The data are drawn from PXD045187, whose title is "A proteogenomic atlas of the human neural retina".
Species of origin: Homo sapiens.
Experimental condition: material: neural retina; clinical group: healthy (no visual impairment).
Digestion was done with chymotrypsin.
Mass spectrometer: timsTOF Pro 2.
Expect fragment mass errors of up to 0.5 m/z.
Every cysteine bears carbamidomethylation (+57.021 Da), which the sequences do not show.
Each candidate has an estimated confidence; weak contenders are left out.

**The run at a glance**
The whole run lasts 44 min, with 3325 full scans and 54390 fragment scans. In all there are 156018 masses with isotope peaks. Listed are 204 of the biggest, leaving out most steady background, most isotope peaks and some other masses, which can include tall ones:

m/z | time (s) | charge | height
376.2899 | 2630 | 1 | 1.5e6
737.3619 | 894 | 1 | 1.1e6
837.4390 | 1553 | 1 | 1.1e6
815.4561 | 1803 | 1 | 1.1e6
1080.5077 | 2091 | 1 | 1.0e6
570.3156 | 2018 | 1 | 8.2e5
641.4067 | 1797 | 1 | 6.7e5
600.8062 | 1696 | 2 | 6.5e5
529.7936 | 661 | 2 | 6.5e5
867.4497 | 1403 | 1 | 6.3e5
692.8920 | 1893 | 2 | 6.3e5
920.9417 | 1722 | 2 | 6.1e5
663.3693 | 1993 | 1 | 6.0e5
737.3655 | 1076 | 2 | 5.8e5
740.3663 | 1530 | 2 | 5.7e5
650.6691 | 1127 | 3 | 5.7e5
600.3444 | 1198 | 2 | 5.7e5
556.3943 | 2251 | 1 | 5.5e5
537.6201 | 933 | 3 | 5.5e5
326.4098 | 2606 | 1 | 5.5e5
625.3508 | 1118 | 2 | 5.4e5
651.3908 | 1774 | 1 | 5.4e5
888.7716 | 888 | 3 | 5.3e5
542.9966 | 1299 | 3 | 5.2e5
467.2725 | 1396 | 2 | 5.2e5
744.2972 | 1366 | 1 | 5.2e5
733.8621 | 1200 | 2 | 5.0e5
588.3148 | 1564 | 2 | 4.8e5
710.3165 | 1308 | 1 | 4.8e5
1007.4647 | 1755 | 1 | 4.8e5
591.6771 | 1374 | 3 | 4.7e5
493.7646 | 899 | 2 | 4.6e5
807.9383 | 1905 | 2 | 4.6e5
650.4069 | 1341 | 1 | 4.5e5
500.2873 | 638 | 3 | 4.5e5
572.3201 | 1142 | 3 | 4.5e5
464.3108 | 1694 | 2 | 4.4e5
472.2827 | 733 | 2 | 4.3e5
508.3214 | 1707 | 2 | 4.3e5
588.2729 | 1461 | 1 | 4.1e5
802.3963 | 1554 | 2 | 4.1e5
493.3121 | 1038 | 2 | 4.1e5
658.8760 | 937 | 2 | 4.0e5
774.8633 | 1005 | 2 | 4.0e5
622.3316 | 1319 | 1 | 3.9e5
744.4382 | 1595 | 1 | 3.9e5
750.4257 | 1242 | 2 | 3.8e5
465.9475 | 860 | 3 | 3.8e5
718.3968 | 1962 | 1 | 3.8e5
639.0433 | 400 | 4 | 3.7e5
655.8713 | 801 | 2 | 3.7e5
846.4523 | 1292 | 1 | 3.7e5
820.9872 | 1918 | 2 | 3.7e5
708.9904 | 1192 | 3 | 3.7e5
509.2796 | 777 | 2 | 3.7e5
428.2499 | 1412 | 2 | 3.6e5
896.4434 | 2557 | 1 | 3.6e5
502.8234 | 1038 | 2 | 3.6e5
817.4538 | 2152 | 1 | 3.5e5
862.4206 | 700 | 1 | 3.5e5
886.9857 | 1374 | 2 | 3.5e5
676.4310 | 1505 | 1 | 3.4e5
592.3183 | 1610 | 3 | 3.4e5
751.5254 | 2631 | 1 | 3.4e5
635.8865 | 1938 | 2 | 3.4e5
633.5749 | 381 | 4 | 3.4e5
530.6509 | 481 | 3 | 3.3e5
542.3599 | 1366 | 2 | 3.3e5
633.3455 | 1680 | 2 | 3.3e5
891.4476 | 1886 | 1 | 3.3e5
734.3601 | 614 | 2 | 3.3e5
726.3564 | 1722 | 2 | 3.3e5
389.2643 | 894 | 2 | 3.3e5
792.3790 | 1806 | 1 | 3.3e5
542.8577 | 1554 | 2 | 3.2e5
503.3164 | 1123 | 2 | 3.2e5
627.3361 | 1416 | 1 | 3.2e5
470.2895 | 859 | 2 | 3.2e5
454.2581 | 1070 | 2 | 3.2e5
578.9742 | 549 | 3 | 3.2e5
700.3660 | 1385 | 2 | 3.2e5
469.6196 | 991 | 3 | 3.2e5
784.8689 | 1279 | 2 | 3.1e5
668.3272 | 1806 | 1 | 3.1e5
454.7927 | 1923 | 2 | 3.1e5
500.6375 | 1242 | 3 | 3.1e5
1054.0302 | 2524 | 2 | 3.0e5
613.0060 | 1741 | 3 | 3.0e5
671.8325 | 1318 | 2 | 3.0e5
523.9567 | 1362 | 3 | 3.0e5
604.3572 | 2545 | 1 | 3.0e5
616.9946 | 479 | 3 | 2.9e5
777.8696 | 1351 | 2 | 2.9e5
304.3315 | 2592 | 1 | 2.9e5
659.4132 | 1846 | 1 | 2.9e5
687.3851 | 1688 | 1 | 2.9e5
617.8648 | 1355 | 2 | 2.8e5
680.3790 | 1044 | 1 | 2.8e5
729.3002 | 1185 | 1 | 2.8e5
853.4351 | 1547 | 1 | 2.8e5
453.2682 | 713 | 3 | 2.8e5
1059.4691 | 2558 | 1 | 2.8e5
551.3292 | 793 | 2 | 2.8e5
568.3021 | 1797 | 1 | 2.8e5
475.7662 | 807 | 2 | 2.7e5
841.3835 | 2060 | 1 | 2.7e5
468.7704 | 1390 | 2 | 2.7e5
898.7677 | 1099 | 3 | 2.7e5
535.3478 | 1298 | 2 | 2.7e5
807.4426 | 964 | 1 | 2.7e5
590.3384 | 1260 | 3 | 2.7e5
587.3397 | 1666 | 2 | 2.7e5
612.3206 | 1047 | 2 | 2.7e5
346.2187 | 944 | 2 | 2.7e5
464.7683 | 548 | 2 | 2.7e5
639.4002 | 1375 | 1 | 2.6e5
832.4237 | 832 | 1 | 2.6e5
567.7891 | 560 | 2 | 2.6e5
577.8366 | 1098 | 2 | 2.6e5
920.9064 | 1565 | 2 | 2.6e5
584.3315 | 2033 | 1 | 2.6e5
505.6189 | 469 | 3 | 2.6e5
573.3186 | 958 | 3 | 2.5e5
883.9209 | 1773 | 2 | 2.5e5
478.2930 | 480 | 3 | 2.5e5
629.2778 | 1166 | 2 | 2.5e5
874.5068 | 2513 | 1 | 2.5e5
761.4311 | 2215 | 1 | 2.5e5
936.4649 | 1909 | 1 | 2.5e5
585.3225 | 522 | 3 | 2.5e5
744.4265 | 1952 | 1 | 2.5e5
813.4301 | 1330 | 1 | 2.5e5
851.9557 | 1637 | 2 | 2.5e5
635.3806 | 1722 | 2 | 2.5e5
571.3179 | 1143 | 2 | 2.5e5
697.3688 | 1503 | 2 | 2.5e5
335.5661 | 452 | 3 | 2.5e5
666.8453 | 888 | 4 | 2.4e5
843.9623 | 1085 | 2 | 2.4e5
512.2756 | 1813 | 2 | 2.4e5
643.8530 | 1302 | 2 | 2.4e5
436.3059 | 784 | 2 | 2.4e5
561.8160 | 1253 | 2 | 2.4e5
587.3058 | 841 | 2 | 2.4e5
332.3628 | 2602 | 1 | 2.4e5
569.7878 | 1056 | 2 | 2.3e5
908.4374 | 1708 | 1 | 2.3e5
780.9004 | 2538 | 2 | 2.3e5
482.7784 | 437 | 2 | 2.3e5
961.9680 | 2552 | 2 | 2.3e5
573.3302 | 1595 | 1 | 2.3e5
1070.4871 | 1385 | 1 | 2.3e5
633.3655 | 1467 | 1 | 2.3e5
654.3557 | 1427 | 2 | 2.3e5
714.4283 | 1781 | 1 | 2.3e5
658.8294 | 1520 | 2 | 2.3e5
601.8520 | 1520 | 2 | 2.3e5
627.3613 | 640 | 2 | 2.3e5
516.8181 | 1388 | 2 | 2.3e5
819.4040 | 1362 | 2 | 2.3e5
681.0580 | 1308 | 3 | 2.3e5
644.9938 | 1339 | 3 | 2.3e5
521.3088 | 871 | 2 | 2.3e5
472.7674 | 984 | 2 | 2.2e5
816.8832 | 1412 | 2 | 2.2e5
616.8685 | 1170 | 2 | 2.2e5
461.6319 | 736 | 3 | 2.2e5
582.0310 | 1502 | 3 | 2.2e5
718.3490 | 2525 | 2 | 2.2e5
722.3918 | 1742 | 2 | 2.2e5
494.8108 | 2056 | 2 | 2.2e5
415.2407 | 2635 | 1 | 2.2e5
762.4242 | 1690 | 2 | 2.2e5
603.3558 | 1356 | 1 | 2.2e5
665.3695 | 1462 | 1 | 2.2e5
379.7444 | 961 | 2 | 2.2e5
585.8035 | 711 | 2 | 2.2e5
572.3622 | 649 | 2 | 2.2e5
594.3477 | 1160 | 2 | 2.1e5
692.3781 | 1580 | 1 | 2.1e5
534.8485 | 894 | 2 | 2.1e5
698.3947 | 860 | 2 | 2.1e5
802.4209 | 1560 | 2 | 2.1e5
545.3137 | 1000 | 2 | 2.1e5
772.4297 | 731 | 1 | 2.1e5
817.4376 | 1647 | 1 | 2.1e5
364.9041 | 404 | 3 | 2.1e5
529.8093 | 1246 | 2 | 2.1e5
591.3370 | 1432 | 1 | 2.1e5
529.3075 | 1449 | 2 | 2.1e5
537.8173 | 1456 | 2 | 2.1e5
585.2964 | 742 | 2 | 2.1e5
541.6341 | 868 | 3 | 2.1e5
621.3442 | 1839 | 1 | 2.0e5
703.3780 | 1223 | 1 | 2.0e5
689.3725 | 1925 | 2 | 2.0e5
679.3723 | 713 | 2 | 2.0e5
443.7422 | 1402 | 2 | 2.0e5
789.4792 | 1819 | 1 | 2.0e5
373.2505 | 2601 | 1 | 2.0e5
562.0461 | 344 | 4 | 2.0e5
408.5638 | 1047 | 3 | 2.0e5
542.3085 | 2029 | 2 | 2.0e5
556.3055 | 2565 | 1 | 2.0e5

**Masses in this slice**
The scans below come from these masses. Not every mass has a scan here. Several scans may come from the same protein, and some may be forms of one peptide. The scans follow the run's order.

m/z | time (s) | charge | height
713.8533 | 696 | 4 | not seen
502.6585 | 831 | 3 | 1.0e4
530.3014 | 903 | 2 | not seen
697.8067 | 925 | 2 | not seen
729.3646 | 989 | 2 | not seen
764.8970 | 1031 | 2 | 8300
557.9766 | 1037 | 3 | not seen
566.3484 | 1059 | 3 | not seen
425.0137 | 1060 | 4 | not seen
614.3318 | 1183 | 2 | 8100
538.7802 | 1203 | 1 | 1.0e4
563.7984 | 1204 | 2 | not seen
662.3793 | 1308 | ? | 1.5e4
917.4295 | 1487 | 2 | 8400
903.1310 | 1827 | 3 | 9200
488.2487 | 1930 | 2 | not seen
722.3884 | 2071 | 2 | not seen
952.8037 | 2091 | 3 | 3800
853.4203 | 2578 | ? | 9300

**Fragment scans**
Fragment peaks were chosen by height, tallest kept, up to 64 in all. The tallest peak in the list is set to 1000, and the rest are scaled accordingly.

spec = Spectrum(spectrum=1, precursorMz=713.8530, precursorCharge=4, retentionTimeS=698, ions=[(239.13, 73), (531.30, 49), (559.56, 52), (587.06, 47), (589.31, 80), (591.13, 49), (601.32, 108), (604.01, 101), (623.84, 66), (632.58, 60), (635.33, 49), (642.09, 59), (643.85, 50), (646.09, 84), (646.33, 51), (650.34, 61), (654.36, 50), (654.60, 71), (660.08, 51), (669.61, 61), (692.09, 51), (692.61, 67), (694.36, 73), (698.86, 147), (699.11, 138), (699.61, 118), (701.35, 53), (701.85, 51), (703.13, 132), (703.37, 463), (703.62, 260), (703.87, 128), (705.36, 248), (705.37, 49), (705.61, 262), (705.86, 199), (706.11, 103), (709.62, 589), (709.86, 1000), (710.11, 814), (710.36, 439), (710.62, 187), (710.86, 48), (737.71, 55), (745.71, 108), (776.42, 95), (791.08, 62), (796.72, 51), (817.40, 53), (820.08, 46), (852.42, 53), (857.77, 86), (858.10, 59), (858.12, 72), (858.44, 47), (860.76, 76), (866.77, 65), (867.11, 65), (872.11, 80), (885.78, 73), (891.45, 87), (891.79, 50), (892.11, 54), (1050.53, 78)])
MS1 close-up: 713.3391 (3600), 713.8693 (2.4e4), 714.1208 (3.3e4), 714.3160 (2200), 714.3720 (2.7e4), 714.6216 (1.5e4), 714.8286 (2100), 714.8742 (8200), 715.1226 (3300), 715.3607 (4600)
Peptide: KHNVRGVVSMANNGPNTNGSQFFITY
Est. probability: 0.90
Identified fragments: precursor-H2O^4 (709.62) | b25^3 (891.45) | b24^3 (857.77) | b5 (635.33)

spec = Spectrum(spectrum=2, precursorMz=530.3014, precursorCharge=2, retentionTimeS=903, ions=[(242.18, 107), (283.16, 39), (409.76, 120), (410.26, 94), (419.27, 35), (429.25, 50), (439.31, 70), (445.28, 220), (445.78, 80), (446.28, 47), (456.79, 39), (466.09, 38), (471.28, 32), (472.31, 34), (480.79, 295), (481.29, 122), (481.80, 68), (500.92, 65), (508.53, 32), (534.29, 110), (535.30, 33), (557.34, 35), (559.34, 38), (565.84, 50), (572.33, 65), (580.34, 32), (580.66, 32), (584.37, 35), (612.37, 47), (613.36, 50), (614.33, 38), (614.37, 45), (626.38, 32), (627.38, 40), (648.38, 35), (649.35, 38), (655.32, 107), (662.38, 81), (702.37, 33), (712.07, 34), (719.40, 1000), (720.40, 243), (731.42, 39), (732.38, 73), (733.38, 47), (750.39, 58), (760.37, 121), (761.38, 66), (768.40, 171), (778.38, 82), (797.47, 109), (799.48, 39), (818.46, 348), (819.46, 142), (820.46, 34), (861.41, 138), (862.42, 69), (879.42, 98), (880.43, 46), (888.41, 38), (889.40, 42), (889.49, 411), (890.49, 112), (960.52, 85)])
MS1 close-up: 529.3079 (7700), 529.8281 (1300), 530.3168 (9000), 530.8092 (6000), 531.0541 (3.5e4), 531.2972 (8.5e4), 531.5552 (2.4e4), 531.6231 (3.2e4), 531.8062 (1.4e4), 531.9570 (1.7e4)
Peptide: VAAVGKDRPF
Est. probability: 0.99
Identified fragments: y6 (719.40) | y8 (889.49) | y7 (818.46) | y9^2 (480.79) | y6 iso1 (720.40) | y8^2 (445.28) | y7 iso1 (819.46) | y7^2 (409.76) | y8 iso1 (890.49) | y4 (534.29) | b8 (797.47) | b3 (242.18) | y9 (960.52) | y5 (662.38) | a7 (613.36) | y3 (419.27) | y6-NH3 (702.37) | y4 iso1 (535.30)

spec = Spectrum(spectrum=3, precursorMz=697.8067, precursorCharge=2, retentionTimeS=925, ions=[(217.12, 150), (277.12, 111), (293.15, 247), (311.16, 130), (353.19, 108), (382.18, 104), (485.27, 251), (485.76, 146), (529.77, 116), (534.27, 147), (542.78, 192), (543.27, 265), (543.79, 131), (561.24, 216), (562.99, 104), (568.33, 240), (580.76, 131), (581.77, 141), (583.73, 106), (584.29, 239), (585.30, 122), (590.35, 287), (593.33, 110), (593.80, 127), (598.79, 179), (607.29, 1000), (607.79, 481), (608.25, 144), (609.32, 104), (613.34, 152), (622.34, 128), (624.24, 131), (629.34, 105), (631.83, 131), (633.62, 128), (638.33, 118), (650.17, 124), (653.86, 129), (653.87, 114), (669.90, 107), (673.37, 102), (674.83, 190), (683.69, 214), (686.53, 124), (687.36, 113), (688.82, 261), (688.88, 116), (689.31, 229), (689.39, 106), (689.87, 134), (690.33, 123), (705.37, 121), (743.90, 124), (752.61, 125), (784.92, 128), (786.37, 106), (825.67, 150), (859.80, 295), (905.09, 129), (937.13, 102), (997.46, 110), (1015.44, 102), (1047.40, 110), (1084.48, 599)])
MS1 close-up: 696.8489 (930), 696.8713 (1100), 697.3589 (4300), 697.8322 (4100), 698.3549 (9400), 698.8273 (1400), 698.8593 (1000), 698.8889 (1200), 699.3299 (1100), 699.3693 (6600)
Peptide: GKKFEDEYSEY
Est. probability: 0.99
Identified fragments: b10^2 (607.29) | b9 (1084.48) | b5 (590.35) | precursor-H2O^2 (688.82) | y2-H2O (293.15) | y4 (561.24) | y2 (311.16) | b6 (705.37) | b8 (997.46)

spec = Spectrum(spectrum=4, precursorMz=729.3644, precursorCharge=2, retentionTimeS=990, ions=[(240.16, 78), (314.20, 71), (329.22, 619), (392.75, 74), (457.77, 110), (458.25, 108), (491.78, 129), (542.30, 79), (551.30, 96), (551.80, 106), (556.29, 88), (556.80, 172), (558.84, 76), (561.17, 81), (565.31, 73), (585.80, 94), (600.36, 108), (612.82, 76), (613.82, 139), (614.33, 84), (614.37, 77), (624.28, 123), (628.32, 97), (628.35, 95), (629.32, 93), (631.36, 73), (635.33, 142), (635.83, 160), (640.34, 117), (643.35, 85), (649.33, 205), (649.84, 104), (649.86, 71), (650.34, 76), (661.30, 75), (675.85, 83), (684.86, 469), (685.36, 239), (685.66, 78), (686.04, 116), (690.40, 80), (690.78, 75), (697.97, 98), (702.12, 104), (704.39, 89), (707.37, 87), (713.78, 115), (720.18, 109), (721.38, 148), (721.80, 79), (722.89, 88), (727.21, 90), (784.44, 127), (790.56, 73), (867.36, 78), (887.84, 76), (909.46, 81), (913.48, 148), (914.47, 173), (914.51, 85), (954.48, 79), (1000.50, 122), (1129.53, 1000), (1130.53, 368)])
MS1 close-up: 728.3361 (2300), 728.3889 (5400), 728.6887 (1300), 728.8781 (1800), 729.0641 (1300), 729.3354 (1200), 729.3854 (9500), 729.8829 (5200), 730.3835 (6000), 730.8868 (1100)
Peptide: RALESAVGESEPAAA
Est. probability: 0.99
Identified fragments: b11 (1129.53) | y4 (329.22) | b14^2 (684.86) | b11 iso1 (1130.53) | b13^2 (649.33) | b9 (913.48) | b12^2 (613.82) | b8 (784.44) | b10 (1000.50) | a6 (600.36) | y5 (458.25) | b6 (628.32) | b8^2 (392.75) | b11^2 (565.31)

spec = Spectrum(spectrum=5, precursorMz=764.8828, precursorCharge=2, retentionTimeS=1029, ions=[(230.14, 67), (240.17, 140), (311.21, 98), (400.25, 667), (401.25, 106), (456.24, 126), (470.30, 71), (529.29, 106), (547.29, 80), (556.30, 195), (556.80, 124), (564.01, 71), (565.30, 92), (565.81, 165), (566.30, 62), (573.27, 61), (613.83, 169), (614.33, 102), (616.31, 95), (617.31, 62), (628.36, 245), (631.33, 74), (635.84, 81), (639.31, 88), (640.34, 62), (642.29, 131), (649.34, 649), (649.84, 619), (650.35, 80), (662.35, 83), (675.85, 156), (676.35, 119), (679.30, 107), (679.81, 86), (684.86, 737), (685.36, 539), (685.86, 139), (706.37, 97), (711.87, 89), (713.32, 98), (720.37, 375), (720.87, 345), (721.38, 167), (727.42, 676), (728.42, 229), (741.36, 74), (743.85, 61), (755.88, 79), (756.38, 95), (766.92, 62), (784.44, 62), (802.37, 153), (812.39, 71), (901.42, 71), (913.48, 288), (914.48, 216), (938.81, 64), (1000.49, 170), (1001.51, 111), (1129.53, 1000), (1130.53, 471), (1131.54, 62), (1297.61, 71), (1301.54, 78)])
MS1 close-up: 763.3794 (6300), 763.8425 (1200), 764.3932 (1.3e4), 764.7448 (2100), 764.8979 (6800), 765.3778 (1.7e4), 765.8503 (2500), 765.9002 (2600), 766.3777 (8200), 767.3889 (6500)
Relative to scan 4, the neutral mass is about 71.04 Da heavier. Shared peaks include scan 4's b6, b9, b10, b11, b11^2, b12^2, b13^2 and b14^2. Shifted by that mass: that scan's y4 to 400.25 (y5 here), y5 to 529.29 (y6 here).
Peptide: RALESAVGESEPAAAA
Est. probability: 0.99
Identified fragments: b11 (1129.53) | b14^2 (684.86) | b7 (727.42) | y5 (400.25) | b13^2 (649.34) | b11 iso1 (1130.53) | b15^2 (720.37) | b9 (913.48) | b6 (628.36) | b7 iso1 (728.42) | b9 iso1 (914.48) | b10 (1000.49) | b12^2 (613.83) | y9 (802.37) | b10 iso1 (1001.51) | y5 iso1 (401.25) | y6 (529.29) | y7 (616.31) | b11^2 (565.30) | precursor-H2O^2 (755.88) | y14 (1301.54) | b4 (470.30) | y10 (901.42) | b13 (1297.61)

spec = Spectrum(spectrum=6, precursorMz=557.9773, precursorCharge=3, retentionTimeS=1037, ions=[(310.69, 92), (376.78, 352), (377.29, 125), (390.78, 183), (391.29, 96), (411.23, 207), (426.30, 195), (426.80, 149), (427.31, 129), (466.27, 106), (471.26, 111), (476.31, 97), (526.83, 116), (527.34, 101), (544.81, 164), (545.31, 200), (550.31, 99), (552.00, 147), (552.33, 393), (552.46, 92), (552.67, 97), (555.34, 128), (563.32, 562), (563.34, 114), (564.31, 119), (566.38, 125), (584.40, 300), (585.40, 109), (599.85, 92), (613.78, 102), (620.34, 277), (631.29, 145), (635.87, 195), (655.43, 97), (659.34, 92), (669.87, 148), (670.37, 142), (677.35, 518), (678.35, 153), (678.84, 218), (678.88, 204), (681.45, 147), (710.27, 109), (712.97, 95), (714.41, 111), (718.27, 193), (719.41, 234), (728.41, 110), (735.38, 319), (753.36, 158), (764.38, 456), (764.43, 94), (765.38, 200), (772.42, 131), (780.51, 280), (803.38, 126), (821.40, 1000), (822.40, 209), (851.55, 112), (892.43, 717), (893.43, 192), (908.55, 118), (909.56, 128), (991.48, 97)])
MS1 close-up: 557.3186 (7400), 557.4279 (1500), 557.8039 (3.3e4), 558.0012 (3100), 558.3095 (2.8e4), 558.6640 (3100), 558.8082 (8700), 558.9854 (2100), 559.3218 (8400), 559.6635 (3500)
Peptide: KKLVDPVAGSGGPGSRF
Est. probability: 0.99
Identified fragments: y9 (821.40) | y10 (892.43) | y5 (563.32) | y7 (677.35) | y8 (764.38) | precursor-H2O^3 (552.33) | b5 (584.40) | b7 (780.51) | y6 (620.34) | y9 iso1 (822.40) | y9^2 (411.23) | b8^2 (426.30) | y10 iso1 (893.43) | b7^2 (390.78) | y12^2 (544.81) | y7 iso1 (678.35) | b6 (681.45) | y16^2 (772.42) | b12^2 (555.34) | b5-H2O (566.38) | b9 (908.55) | b11^2 (526.83) | b8 (851.55) | b5 iso1 (585.40) | y4 (466.27) | y11 (991.48) | y7-H2O (659.34)

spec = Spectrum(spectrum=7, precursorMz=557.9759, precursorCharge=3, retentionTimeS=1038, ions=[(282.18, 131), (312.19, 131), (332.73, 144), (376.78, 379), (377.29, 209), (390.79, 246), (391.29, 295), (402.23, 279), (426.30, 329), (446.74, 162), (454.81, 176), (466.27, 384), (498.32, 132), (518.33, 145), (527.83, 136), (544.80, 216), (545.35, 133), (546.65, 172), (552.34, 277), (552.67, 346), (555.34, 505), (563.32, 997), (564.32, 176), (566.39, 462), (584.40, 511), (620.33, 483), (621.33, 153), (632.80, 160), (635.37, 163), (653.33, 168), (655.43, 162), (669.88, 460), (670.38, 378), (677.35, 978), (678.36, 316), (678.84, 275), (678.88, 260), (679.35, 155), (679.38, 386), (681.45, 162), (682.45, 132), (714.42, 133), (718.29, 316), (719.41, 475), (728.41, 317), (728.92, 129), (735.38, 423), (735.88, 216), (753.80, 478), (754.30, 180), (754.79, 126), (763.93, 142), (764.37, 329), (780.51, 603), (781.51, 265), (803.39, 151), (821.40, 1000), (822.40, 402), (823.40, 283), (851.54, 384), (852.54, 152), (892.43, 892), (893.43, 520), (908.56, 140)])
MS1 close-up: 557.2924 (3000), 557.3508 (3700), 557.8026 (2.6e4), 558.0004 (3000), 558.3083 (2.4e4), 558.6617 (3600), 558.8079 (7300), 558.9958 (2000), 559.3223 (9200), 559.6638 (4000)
The same precursor as scan 6 and at about the same time. Shared peaks include scan 6's y4, y5, y6, y7, y8, y9, y10 and y12^2.
Peptide: KKLVDPVAGSGGPGSRF
Est. probability: 0.99
Identified fragments: y9 (821.40) | y5 (563.32) | y7 (677.35) | y10 (892.43) | b7 (780.51) | y10 iso1 (893.43) | b5 (584.40) | b12^2 (555.34) | y6 (620.33) | b16^2 (753.80) | b5-H2O (566.39) | y9 iso1 (822.40) | y4 (466.27) | b8 (851.54) | b8^2 (426.30) | y8 (764.37) | y7 iso1 (678.36) | precursor-H2O^3 (552.34) | b7 iso1 (781.51) | b7^2 (390.79) | y12^2 (544.80) | y5 iso1 (564.32) | b9^2 (454.81) | y10^2 (446.74) | b6 (681.45) | y6 iso1 (621.33) | b8 iso1 (852.54) | b9 (908.56) | b10^2 (498.32) | y5^2 (282.18)

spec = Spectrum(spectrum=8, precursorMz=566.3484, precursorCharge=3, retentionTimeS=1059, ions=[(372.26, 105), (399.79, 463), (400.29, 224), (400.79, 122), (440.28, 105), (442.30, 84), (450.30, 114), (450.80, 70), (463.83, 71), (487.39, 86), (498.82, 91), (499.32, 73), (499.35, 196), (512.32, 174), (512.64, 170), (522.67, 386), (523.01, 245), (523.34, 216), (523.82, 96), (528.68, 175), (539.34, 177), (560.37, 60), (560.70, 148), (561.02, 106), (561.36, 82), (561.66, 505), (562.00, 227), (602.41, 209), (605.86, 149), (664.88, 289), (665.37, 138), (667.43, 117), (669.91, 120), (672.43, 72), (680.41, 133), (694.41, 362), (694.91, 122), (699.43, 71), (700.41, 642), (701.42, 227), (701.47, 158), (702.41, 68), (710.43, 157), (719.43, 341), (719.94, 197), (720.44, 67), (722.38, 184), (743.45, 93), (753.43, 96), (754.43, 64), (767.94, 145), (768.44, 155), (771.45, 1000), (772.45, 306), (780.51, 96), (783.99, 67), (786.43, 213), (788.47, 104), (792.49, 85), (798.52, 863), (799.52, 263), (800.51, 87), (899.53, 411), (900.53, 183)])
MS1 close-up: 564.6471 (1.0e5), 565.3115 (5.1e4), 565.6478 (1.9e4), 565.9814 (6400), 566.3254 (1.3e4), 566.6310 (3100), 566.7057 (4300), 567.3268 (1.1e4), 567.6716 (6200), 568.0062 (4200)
Peptide: TVRLTEAKPVDKVKL
Est. probability: 0.99
Identified fragments: b7 (771.45) | y7 or y14^2 (798.52) | b6 (700.41) | y7^2 (399.79) | b8 (899.53) | b14^3 (522.67) | b13^2 (719.43) | b7 iso1 (772.45) | y6 (701.42) | y5 (602.41) | b8 iso1 (900.53) | b12^2 (669.91) | b8^2 (450.30) | b7-H2O (753.43) | b9^2 (498.82) | y4 (487.39) | a6 (672.43) | y8^2 (463.83) | precursor-H2O^3 (560.37)

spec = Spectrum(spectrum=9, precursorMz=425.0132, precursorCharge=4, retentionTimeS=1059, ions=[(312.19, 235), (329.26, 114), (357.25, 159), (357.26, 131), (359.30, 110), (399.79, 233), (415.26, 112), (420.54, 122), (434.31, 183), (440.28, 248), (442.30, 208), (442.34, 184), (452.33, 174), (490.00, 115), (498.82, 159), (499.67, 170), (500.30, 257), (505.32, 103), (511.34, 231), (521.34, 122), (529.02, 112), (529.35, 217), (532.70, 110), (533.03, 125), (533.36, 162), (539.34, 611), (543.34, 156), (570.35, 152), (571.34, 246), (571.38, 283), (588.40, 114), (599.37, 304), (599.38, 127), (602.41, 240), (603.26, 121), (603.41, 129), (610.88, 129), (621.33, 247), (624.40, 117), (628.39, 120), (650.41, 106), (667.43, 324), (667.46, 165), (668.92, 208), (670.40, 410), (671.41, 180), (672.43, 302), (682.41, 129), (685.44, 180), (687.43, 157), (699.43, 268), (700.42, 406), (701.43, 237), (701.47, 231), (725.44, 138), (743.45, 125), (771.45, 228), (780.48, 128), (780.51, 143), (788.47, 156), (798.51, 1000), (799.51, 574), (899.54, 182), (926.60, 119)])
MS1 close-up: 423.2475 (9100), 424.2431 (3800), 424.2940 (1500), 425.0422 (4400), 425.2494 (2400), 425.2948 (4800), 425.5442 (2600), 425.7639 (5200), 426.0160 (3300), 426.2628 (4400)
The same neutral mass as scan 8, in a different charge state and at about the same time. Shared peaks include that scan's b6, b7, b8, b9^2, y5, y6 and y7^2.
Peptide: TVRLTEAKPVDKVKL
Est. probability: 0.99
Identified fragments: y7 or y14^2 (798.51) | b10-H2O^2 (539.34) | b6 (700.42) | a6 (672.43) | b5 (571.38) | y5 (602.41) | y6 (701.43) | y7^2 (399.79) | b7 (771.45) | b8 (899.54) | b4-H2O (452.33) | b3 (357.25) | b9^2 (498.82) | b6-H2O (682.41) | y5 iso1 (603.26) | y8 (926.60) | a3 (329.26) | y3 (359.30)

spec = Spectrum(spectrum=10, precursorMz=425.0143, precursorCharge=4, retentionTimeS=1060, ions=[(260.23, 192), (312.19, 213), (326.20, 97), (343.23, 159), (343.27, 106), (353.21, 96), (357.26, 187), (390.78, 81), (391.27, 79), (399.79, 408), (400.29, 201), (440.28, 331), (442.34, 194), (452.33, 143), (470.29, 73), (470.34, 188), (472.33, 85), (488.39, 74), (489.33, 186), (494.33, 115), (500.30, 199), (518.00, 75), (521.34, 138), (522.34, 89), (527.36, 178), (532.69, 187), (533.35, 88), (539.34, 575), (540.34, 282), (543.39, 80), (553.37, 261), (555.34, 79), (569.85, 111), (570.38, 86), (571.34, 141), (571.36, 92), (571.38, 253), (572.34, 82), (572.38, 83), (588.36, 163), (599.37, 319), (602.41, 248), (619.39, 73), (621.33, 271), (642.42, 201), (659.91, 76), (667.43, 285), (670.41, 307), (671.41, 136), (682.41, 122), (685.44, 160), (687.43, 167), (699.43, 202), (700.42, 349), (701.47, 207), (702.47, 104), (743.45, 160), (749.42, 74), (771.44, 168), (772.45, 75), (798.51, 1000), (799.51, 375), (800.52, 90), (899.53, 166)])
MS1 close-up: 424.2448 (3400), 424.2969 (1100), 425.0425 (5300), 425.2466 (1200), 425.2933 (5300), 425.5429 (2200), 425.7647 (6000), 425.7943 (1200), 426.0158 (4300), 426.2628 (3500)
Same precursor as scan 9 and at about the same time. Recurring here: scan 9's b3, b5, b6, b7, b8, y5, y6 and y7^2.
Peptide: TVRLTEAKPVDKVKL
Est. probability: 0.99
Identified fragments: y7 or y14^2 (798.51) | b10-H2O^2 (539.34) | y7^2 (399.79) | b6 (700.42) | b5-H2O (553.37) | b5 (571.38) | y5 (602.41) | y6 (701.47) | y2 (260.23) | b4 (470.34) | b3 (357.26) | b7 (771.44) | b8 (899.53) | b4-H2O (452.33) | b6-H2O (682.41) | y6 iso1 (702.47) | b5 iso1 (572.34) | a5 (543.39) | b7 iso1 (772.45) | y13^2 (749.42)

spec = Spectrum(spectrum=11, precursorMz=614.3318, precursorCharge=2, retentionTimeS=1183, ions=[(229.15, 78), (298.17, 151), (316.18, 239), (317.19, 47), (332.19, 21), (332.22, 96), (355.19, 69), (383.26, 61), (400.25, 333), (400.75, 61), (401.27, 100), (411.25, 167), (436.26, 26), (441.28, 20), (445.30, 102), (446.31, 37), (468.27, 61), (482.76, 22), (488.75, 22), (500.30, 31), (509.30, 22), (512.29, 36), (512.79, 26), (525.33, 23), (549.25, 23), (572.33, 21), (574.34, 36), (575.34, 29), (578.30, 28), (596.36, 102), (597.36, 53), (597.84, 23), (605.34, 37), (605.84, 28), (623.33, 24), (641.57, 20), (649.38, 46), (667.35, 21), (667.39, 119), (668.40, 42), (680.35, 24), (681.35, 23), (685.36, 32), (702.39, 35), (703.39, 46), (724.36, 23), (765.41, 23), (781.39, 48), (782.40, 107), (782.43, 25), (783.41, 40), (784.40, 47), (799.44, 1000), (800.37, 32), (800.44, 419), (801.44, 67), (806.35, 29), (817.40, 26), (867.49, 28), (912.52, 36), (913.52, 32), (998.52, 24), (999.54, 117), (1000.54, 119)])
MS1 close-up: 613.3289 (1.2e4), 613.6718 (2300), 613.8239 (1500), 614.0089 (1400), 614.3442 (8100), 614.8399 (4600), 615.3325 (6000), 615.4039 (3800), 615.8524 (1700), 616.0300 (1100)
Peptide: VESLPQEIKAN
Est. probability: 0.99
Identified fragments: y7 (799.44) | y7^2 (400.25) | b3 (316.18) | b4-H2O (411.25) | b3-H2O (298.17) | y9 (999.54) | y7-NH3 (782.40) | y4 (445.30) | y3 (332.22) | b2 (229.15) | y7-H2O (781.39) | y4 iso1 (446.31) | y5 (574.34) | y8 (912.52) | y6 (702.39) | y6-NH3 (685.36) | y7 iso1 (800.37) | b7-H2O (765.41)

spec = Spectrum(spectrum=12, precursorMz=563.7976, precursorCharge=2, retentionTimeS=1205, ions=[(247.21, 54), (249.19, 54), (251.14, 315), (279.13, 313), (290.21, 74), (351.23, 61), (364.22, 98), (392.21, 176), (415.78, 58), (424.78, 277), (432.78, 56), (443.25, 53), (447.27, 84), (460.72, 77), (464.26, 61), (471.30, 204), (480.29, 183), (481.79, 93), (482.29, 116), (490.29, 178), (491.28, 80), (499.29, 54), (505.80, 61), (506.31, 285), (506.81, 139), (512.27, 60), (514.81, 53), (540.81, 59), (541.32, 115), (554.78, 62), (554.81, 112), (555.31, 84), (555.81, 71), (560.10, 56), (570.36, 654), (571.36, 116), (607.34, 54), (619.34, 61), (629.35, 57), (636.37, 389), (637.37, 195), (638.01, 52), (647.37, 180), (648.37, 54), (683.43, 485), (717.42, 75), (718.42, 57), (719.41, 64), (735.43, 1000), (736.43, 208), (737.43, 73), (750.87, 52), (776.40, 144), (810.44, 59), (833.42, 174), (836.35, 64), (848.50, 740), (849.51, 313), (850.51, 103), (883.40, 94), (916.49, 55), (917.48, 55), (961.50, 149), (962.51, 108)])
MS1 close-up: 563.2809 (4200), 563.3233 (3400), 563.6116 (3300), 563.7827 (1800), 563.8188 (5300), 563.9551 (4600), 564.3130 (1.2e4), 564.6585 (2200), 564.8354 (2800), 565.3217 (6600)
Peptide: DYIVREGKF
Est. probability: 0.99
Identified fragments: y6 (735.43) | y7 (848.50) | y5 (636.37) | a2 (251.14) | b2 (279.13) | y7 iso1 (849.51) | y8^2 (506.31) | y7^2 (424.78) | y6 iso1 (736.43) | y5 iso1 (637.37) | y4 (480.29) | b5 (647.37) | b3 (392.21) | b7 (833.42) | b8 (961.50) | b6 (776.40) | precursor-H2O^2 (554.81) | b8 iso1 (962.51) | a3 (364.22) | b4 (491.28) | y6-H2O (717.42) | y3 (351.23) | b5-H2O (629.35) | b5 iso1 (648.37)

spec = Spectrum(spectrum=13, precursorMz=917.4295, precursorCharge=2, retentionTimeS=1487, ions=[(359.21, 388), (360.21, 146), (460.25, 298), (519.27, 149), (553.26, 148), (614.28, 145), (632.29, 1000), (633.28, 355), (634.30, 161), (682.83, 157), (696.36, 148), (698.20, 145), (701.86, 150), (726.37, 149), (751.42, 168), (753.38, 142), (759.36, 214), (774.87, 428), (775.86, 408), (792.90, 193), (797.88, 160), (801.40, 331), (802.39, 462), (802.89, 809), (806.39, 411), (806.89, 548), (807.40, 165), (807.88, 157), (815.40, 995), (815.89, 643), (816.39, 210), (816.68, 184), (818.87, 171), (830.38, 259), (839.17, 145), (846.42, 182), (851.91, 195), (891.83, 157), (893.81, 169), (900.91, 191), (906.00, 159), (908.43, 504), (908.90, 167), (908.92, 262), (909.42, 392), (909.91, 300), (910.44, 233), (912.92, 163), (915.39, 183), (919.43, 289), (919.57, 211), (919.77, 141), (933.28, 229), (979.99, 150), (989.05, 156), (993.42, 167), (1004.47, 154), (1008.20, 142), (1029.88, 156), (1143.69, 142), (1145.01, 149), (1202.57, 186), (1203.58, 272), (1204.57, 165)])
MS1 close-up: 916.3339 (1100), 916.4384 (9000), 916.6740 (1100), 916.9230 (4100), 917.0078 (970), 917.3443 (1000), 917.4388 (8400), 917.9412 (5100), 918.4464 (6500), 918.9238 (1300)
Peptide: MVQTGDPTGTGRGGNSIW
Est. probability: 0.99
Identified fragments: b6 (632.29) | b17^2 (815.40) | precursor-H2O^2 (908.43) | y16^2 or a8 (802.39) | b3 (359.21) | b4 (460.25) | b8 (830.38) | y17^2 (851.91) | y12 (1202.57) | y8 (846.42) | y10 (1004.47) | y4 (519.27) | y11^2 (553.26) | b6-H2O (614.28)

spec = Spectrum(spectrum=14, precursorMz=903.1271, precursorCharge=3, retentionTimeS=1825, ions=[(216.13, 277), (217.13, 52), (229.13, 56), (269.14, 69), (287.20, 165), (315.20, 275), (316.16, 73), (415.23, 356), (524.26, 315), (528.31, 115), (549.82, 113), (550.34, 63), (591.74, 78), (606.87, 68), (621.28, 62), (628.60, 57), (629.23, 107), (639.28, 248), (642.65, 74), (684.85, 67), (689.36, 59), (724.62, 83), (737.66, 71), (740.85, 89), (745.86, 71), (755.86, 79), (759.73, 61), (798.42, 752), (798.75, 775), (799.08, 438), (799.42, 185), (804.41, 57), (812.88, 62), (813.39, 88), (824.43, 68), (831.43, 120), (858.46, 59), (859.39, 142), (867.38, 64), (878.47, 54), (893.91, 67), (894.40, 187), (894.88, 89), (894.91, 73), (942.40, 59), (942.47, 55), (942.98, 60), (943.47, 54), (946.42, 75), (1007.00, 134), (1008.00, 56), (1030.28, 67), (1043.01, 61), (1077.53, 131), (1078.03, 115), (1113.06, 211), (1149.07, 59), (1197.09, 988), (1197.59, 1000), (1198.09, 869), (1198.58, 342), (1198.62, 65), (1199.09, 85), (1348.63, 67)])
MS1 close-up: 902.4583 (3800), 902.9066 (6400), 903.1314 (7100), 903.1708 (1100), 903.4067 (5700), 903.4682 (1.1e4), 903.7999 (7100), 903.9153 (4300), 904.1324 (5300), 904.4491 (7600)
Peptide: SGAVPAAAAQEAVEEDIPIAKERTHF
Est. probability: 0.90
Identified fragments: y22^2 (1197.59) | y22^3 (798.75) | b3 (216.13) | b4 (315.20) | y20^2 (1113.06) | a4 (287.20) | y17^2 (1007.00) | y19^2 (1077.53) | y23^3 (831.43) | y9^2 (549.82) | b10 (824.43) | y5 (689.36) | y16^2 (942.40)

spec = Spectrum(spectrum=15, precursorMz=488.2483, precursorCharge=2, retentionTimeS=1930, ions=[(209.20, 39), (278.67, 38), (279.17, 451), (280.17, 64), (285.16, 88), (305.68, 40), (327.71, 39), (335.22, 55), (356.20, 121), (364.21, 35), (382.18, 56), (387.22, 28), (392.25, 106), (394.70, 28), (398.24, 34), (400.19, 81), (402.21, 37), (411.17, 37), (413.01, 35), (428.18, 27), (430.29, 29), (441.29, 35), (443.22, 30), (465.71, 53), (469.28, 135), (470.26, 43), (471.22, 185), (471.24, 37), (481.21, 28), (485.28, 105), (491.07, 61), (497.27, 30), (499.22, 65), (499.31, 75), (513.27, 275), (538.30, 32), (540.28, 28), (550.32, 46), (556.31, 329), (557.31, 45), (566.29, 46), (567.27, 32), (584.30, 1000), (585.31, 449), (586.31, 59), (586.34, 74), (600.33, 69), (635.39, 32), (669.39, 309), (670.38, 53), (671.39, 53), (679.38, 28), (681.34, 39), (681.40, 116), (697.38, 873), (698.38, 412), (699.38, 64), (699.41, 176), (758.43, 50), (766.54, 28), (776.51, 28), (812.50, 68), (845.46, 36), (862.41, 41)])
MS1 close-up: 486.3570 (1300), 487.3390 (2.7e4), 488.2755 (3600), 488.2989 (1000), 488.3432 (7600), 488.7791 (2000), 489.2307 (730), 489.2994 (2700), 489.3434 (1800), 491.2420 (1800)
Peptide: LDFHALPY
Est. probability: 0.90
Identified fragments: b5 (584.30) | b6 (697.38) | y2 (279.17) | b5 iso1 (585.31) | b6 iso1 (698.38) | b4 (513.27) | y3 (392.25) | a4 (485.28) | y5 (600.33) | b5-H2O (566.29) | y7 (862.41) | b6-H2O (679.38) | b7-H2O (776.51)

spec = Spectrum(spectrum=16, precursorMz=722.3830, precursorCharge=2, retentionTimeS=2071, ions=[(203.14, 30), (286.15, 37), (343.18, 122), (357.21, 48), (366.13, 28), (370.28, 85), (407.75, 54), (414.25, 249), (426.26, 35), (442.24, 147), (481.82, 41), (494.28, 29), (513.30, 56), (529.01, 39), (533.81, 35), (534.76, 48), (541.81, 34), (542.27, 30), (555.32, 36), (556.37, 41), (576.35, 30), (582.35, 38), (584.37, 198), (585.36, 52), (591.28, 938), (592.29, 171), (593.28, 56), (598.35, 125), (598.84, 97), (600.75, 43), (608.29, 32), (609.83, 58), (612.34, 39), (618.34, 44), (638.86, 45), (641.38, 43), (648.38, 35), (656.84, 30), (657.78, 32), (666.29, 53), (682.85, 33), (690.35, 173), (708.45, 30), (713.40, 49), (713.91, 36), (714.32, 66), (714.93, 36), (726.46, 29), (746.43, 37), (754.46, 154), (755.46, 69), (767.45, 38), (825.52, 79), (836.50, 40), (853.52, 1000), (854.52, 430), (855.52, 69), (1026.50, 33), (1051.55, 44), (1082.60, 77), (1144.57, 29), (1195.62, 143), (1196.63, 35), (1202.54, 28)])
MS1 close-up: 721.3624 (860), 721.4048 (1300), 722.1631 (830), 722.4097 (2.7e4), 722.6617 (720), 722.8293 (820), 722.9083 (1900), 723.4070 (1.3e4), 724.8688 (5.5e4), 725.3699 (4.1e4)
Peptide: KIQDVGLVPMGGVM
Est. probability: 0.99
Identified fragments: b8 (853.52) | y6 (591.28) | b8 iso1 (854.52) | b5 (584.37) | y7 (690.35) | y6 iso1 (592.29) | b7 (754.46) | b12 (1195.62) | b12^2 (598.35) | b3 (370.28) | a8 (825.52) | b7 iso1 (755.46) | b5 iso1 (585.36) | precursor-H2O^2 (713.40) | b6 (641.38) | a5 (556.37) | b8-NH3 (836.50) | b12 iso1 (1196.63) | a7 (726.46) | y5 (494.28) | y12 (1202.54)

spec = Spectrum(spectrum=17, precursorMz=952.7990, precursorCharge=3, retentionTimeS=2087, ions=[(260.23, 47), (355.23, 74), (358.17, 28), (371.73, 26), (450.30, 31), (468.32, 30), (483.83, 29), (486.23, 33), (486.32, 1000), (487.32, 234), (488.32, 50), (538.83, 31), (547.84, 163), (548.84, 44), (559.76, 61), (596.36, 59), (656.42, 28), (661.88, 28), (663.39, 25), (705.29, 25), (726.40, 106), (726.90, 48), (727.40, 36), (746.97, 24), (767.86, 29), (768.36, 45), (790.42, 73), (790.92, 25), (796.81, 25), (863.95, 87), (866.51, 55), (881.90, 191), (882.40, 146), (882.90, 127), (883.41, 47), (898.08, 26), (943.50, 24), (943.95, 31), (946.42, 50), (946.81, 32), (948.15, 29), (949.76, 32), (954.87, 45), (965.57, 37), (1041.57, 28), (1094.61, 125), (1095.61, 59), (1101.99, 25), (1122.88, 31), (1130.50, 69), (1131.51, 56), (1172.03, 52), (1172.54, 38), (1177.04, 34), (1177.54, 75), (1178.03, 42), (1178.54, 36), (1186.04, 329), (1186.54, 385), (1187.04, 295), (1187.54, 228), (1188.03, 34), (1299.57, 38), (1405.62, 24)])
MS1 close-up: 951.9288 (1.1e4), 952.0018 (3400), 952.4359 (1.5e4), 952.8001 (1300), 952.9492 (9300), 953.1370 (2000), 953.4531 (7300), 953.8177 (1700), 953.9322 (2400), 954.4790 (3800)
Peptide: TTTPRPVIVEPMEQFDDEDGLPEKL
Est. probability: 0.99
Identified fragments: y4 (486.32) | b21^2 (1186.54) | y4 iso1 (487.32) | y15^2 (881.90) | b10^2 (547.84) | b10 (1094.61) | b13^2 (726.40) | b15^2 (863.95) | b14^2 (790.42) | y10 (1130.50) | b11^2 (596.36) | b10 iso1 (1095.61) | y10 iso1 (1131.51) | b8 (866.51) | y16^2 (946.42) | y2 (260.23) | b9 (965.57) | y4-H2O (468.32) | y13^2 (767.86) | y6 (656.42) | b12^2 (661.88) | y19^2 (1101.99) | y12 (1405.62)

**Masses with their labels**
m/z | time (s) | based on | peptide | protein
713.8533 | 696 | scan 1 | KHNVRGVVSMANNGPNTNGSQFFITY | PPIL3
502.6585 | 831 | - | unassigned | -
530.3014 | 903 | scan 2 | VAAVGKDRPF | PTGES2
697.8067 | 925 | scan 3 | GKKFEDEYSEY | PPIL3
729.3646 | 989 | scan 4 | RALESAVGESEPAAA | PSPC1
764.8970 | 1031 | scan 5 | RALESAVGESEPAAAA | PSPC1
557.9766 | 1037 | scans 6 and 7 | KKLVDPVAGSGGPGSRF | CD2BP2
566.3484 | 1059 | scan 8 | TVRLTEAKPVDKVKL | MRPL12
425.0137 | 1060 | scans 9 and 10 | TVRLTEAKPVDKVKL | MRPL12
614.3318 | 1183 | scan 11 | VESLPQEIKAN | MRPL12
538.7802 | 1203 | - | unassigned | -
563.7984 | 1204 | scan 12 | DYIVREGKF | PTGES2
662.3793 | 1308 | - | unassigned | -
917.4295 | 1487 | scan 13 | MVQTGDPTGTGRGGNSIW | PPIL3
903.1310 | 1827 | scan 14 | SGAVPAAAAQEAVEEDIPIAKERTHF | MRPL12
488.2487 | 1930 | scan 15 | LDFHALPY | PTGES2
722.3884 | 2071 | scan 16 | KIQDVGLVPMGGVM | MRPL12
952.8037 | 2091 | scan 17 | TTTPRPVIVEPMEQFDDEDGLPEKL | PSPC1
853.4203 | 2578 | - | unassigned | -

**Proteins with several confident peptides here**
- Scans 1, 3 and 13: 3 peptides of Peptidyl-prolyl cis-trans isomerase-like 3 (PPIL3, Q9H2H8). These scans cover residues 50-78 and 80-105 of its 161 residues.
- Scans 2, 12 and 15: 3 peptides of Prostaglandin E synthase 2 (PTGES2, Q9H7Z7). These scans cover residues 120-127, 262-270 and 315-324 of its 377 residues.
- Scans 4, 5 and 17: 3 peptides of Paraspeckle component 1 (PSPC1, Q8WXF1). These scans cover residues 20-35 and 224-248 of its 523 residues.
- Scans 8, 9, 10, 11, 14 and 16: 4 peptides of Large ribosomal subunit protein bL12m (MRPL12, P52815). These scans cover residues 91-145 and 165-175 of its 198 residues.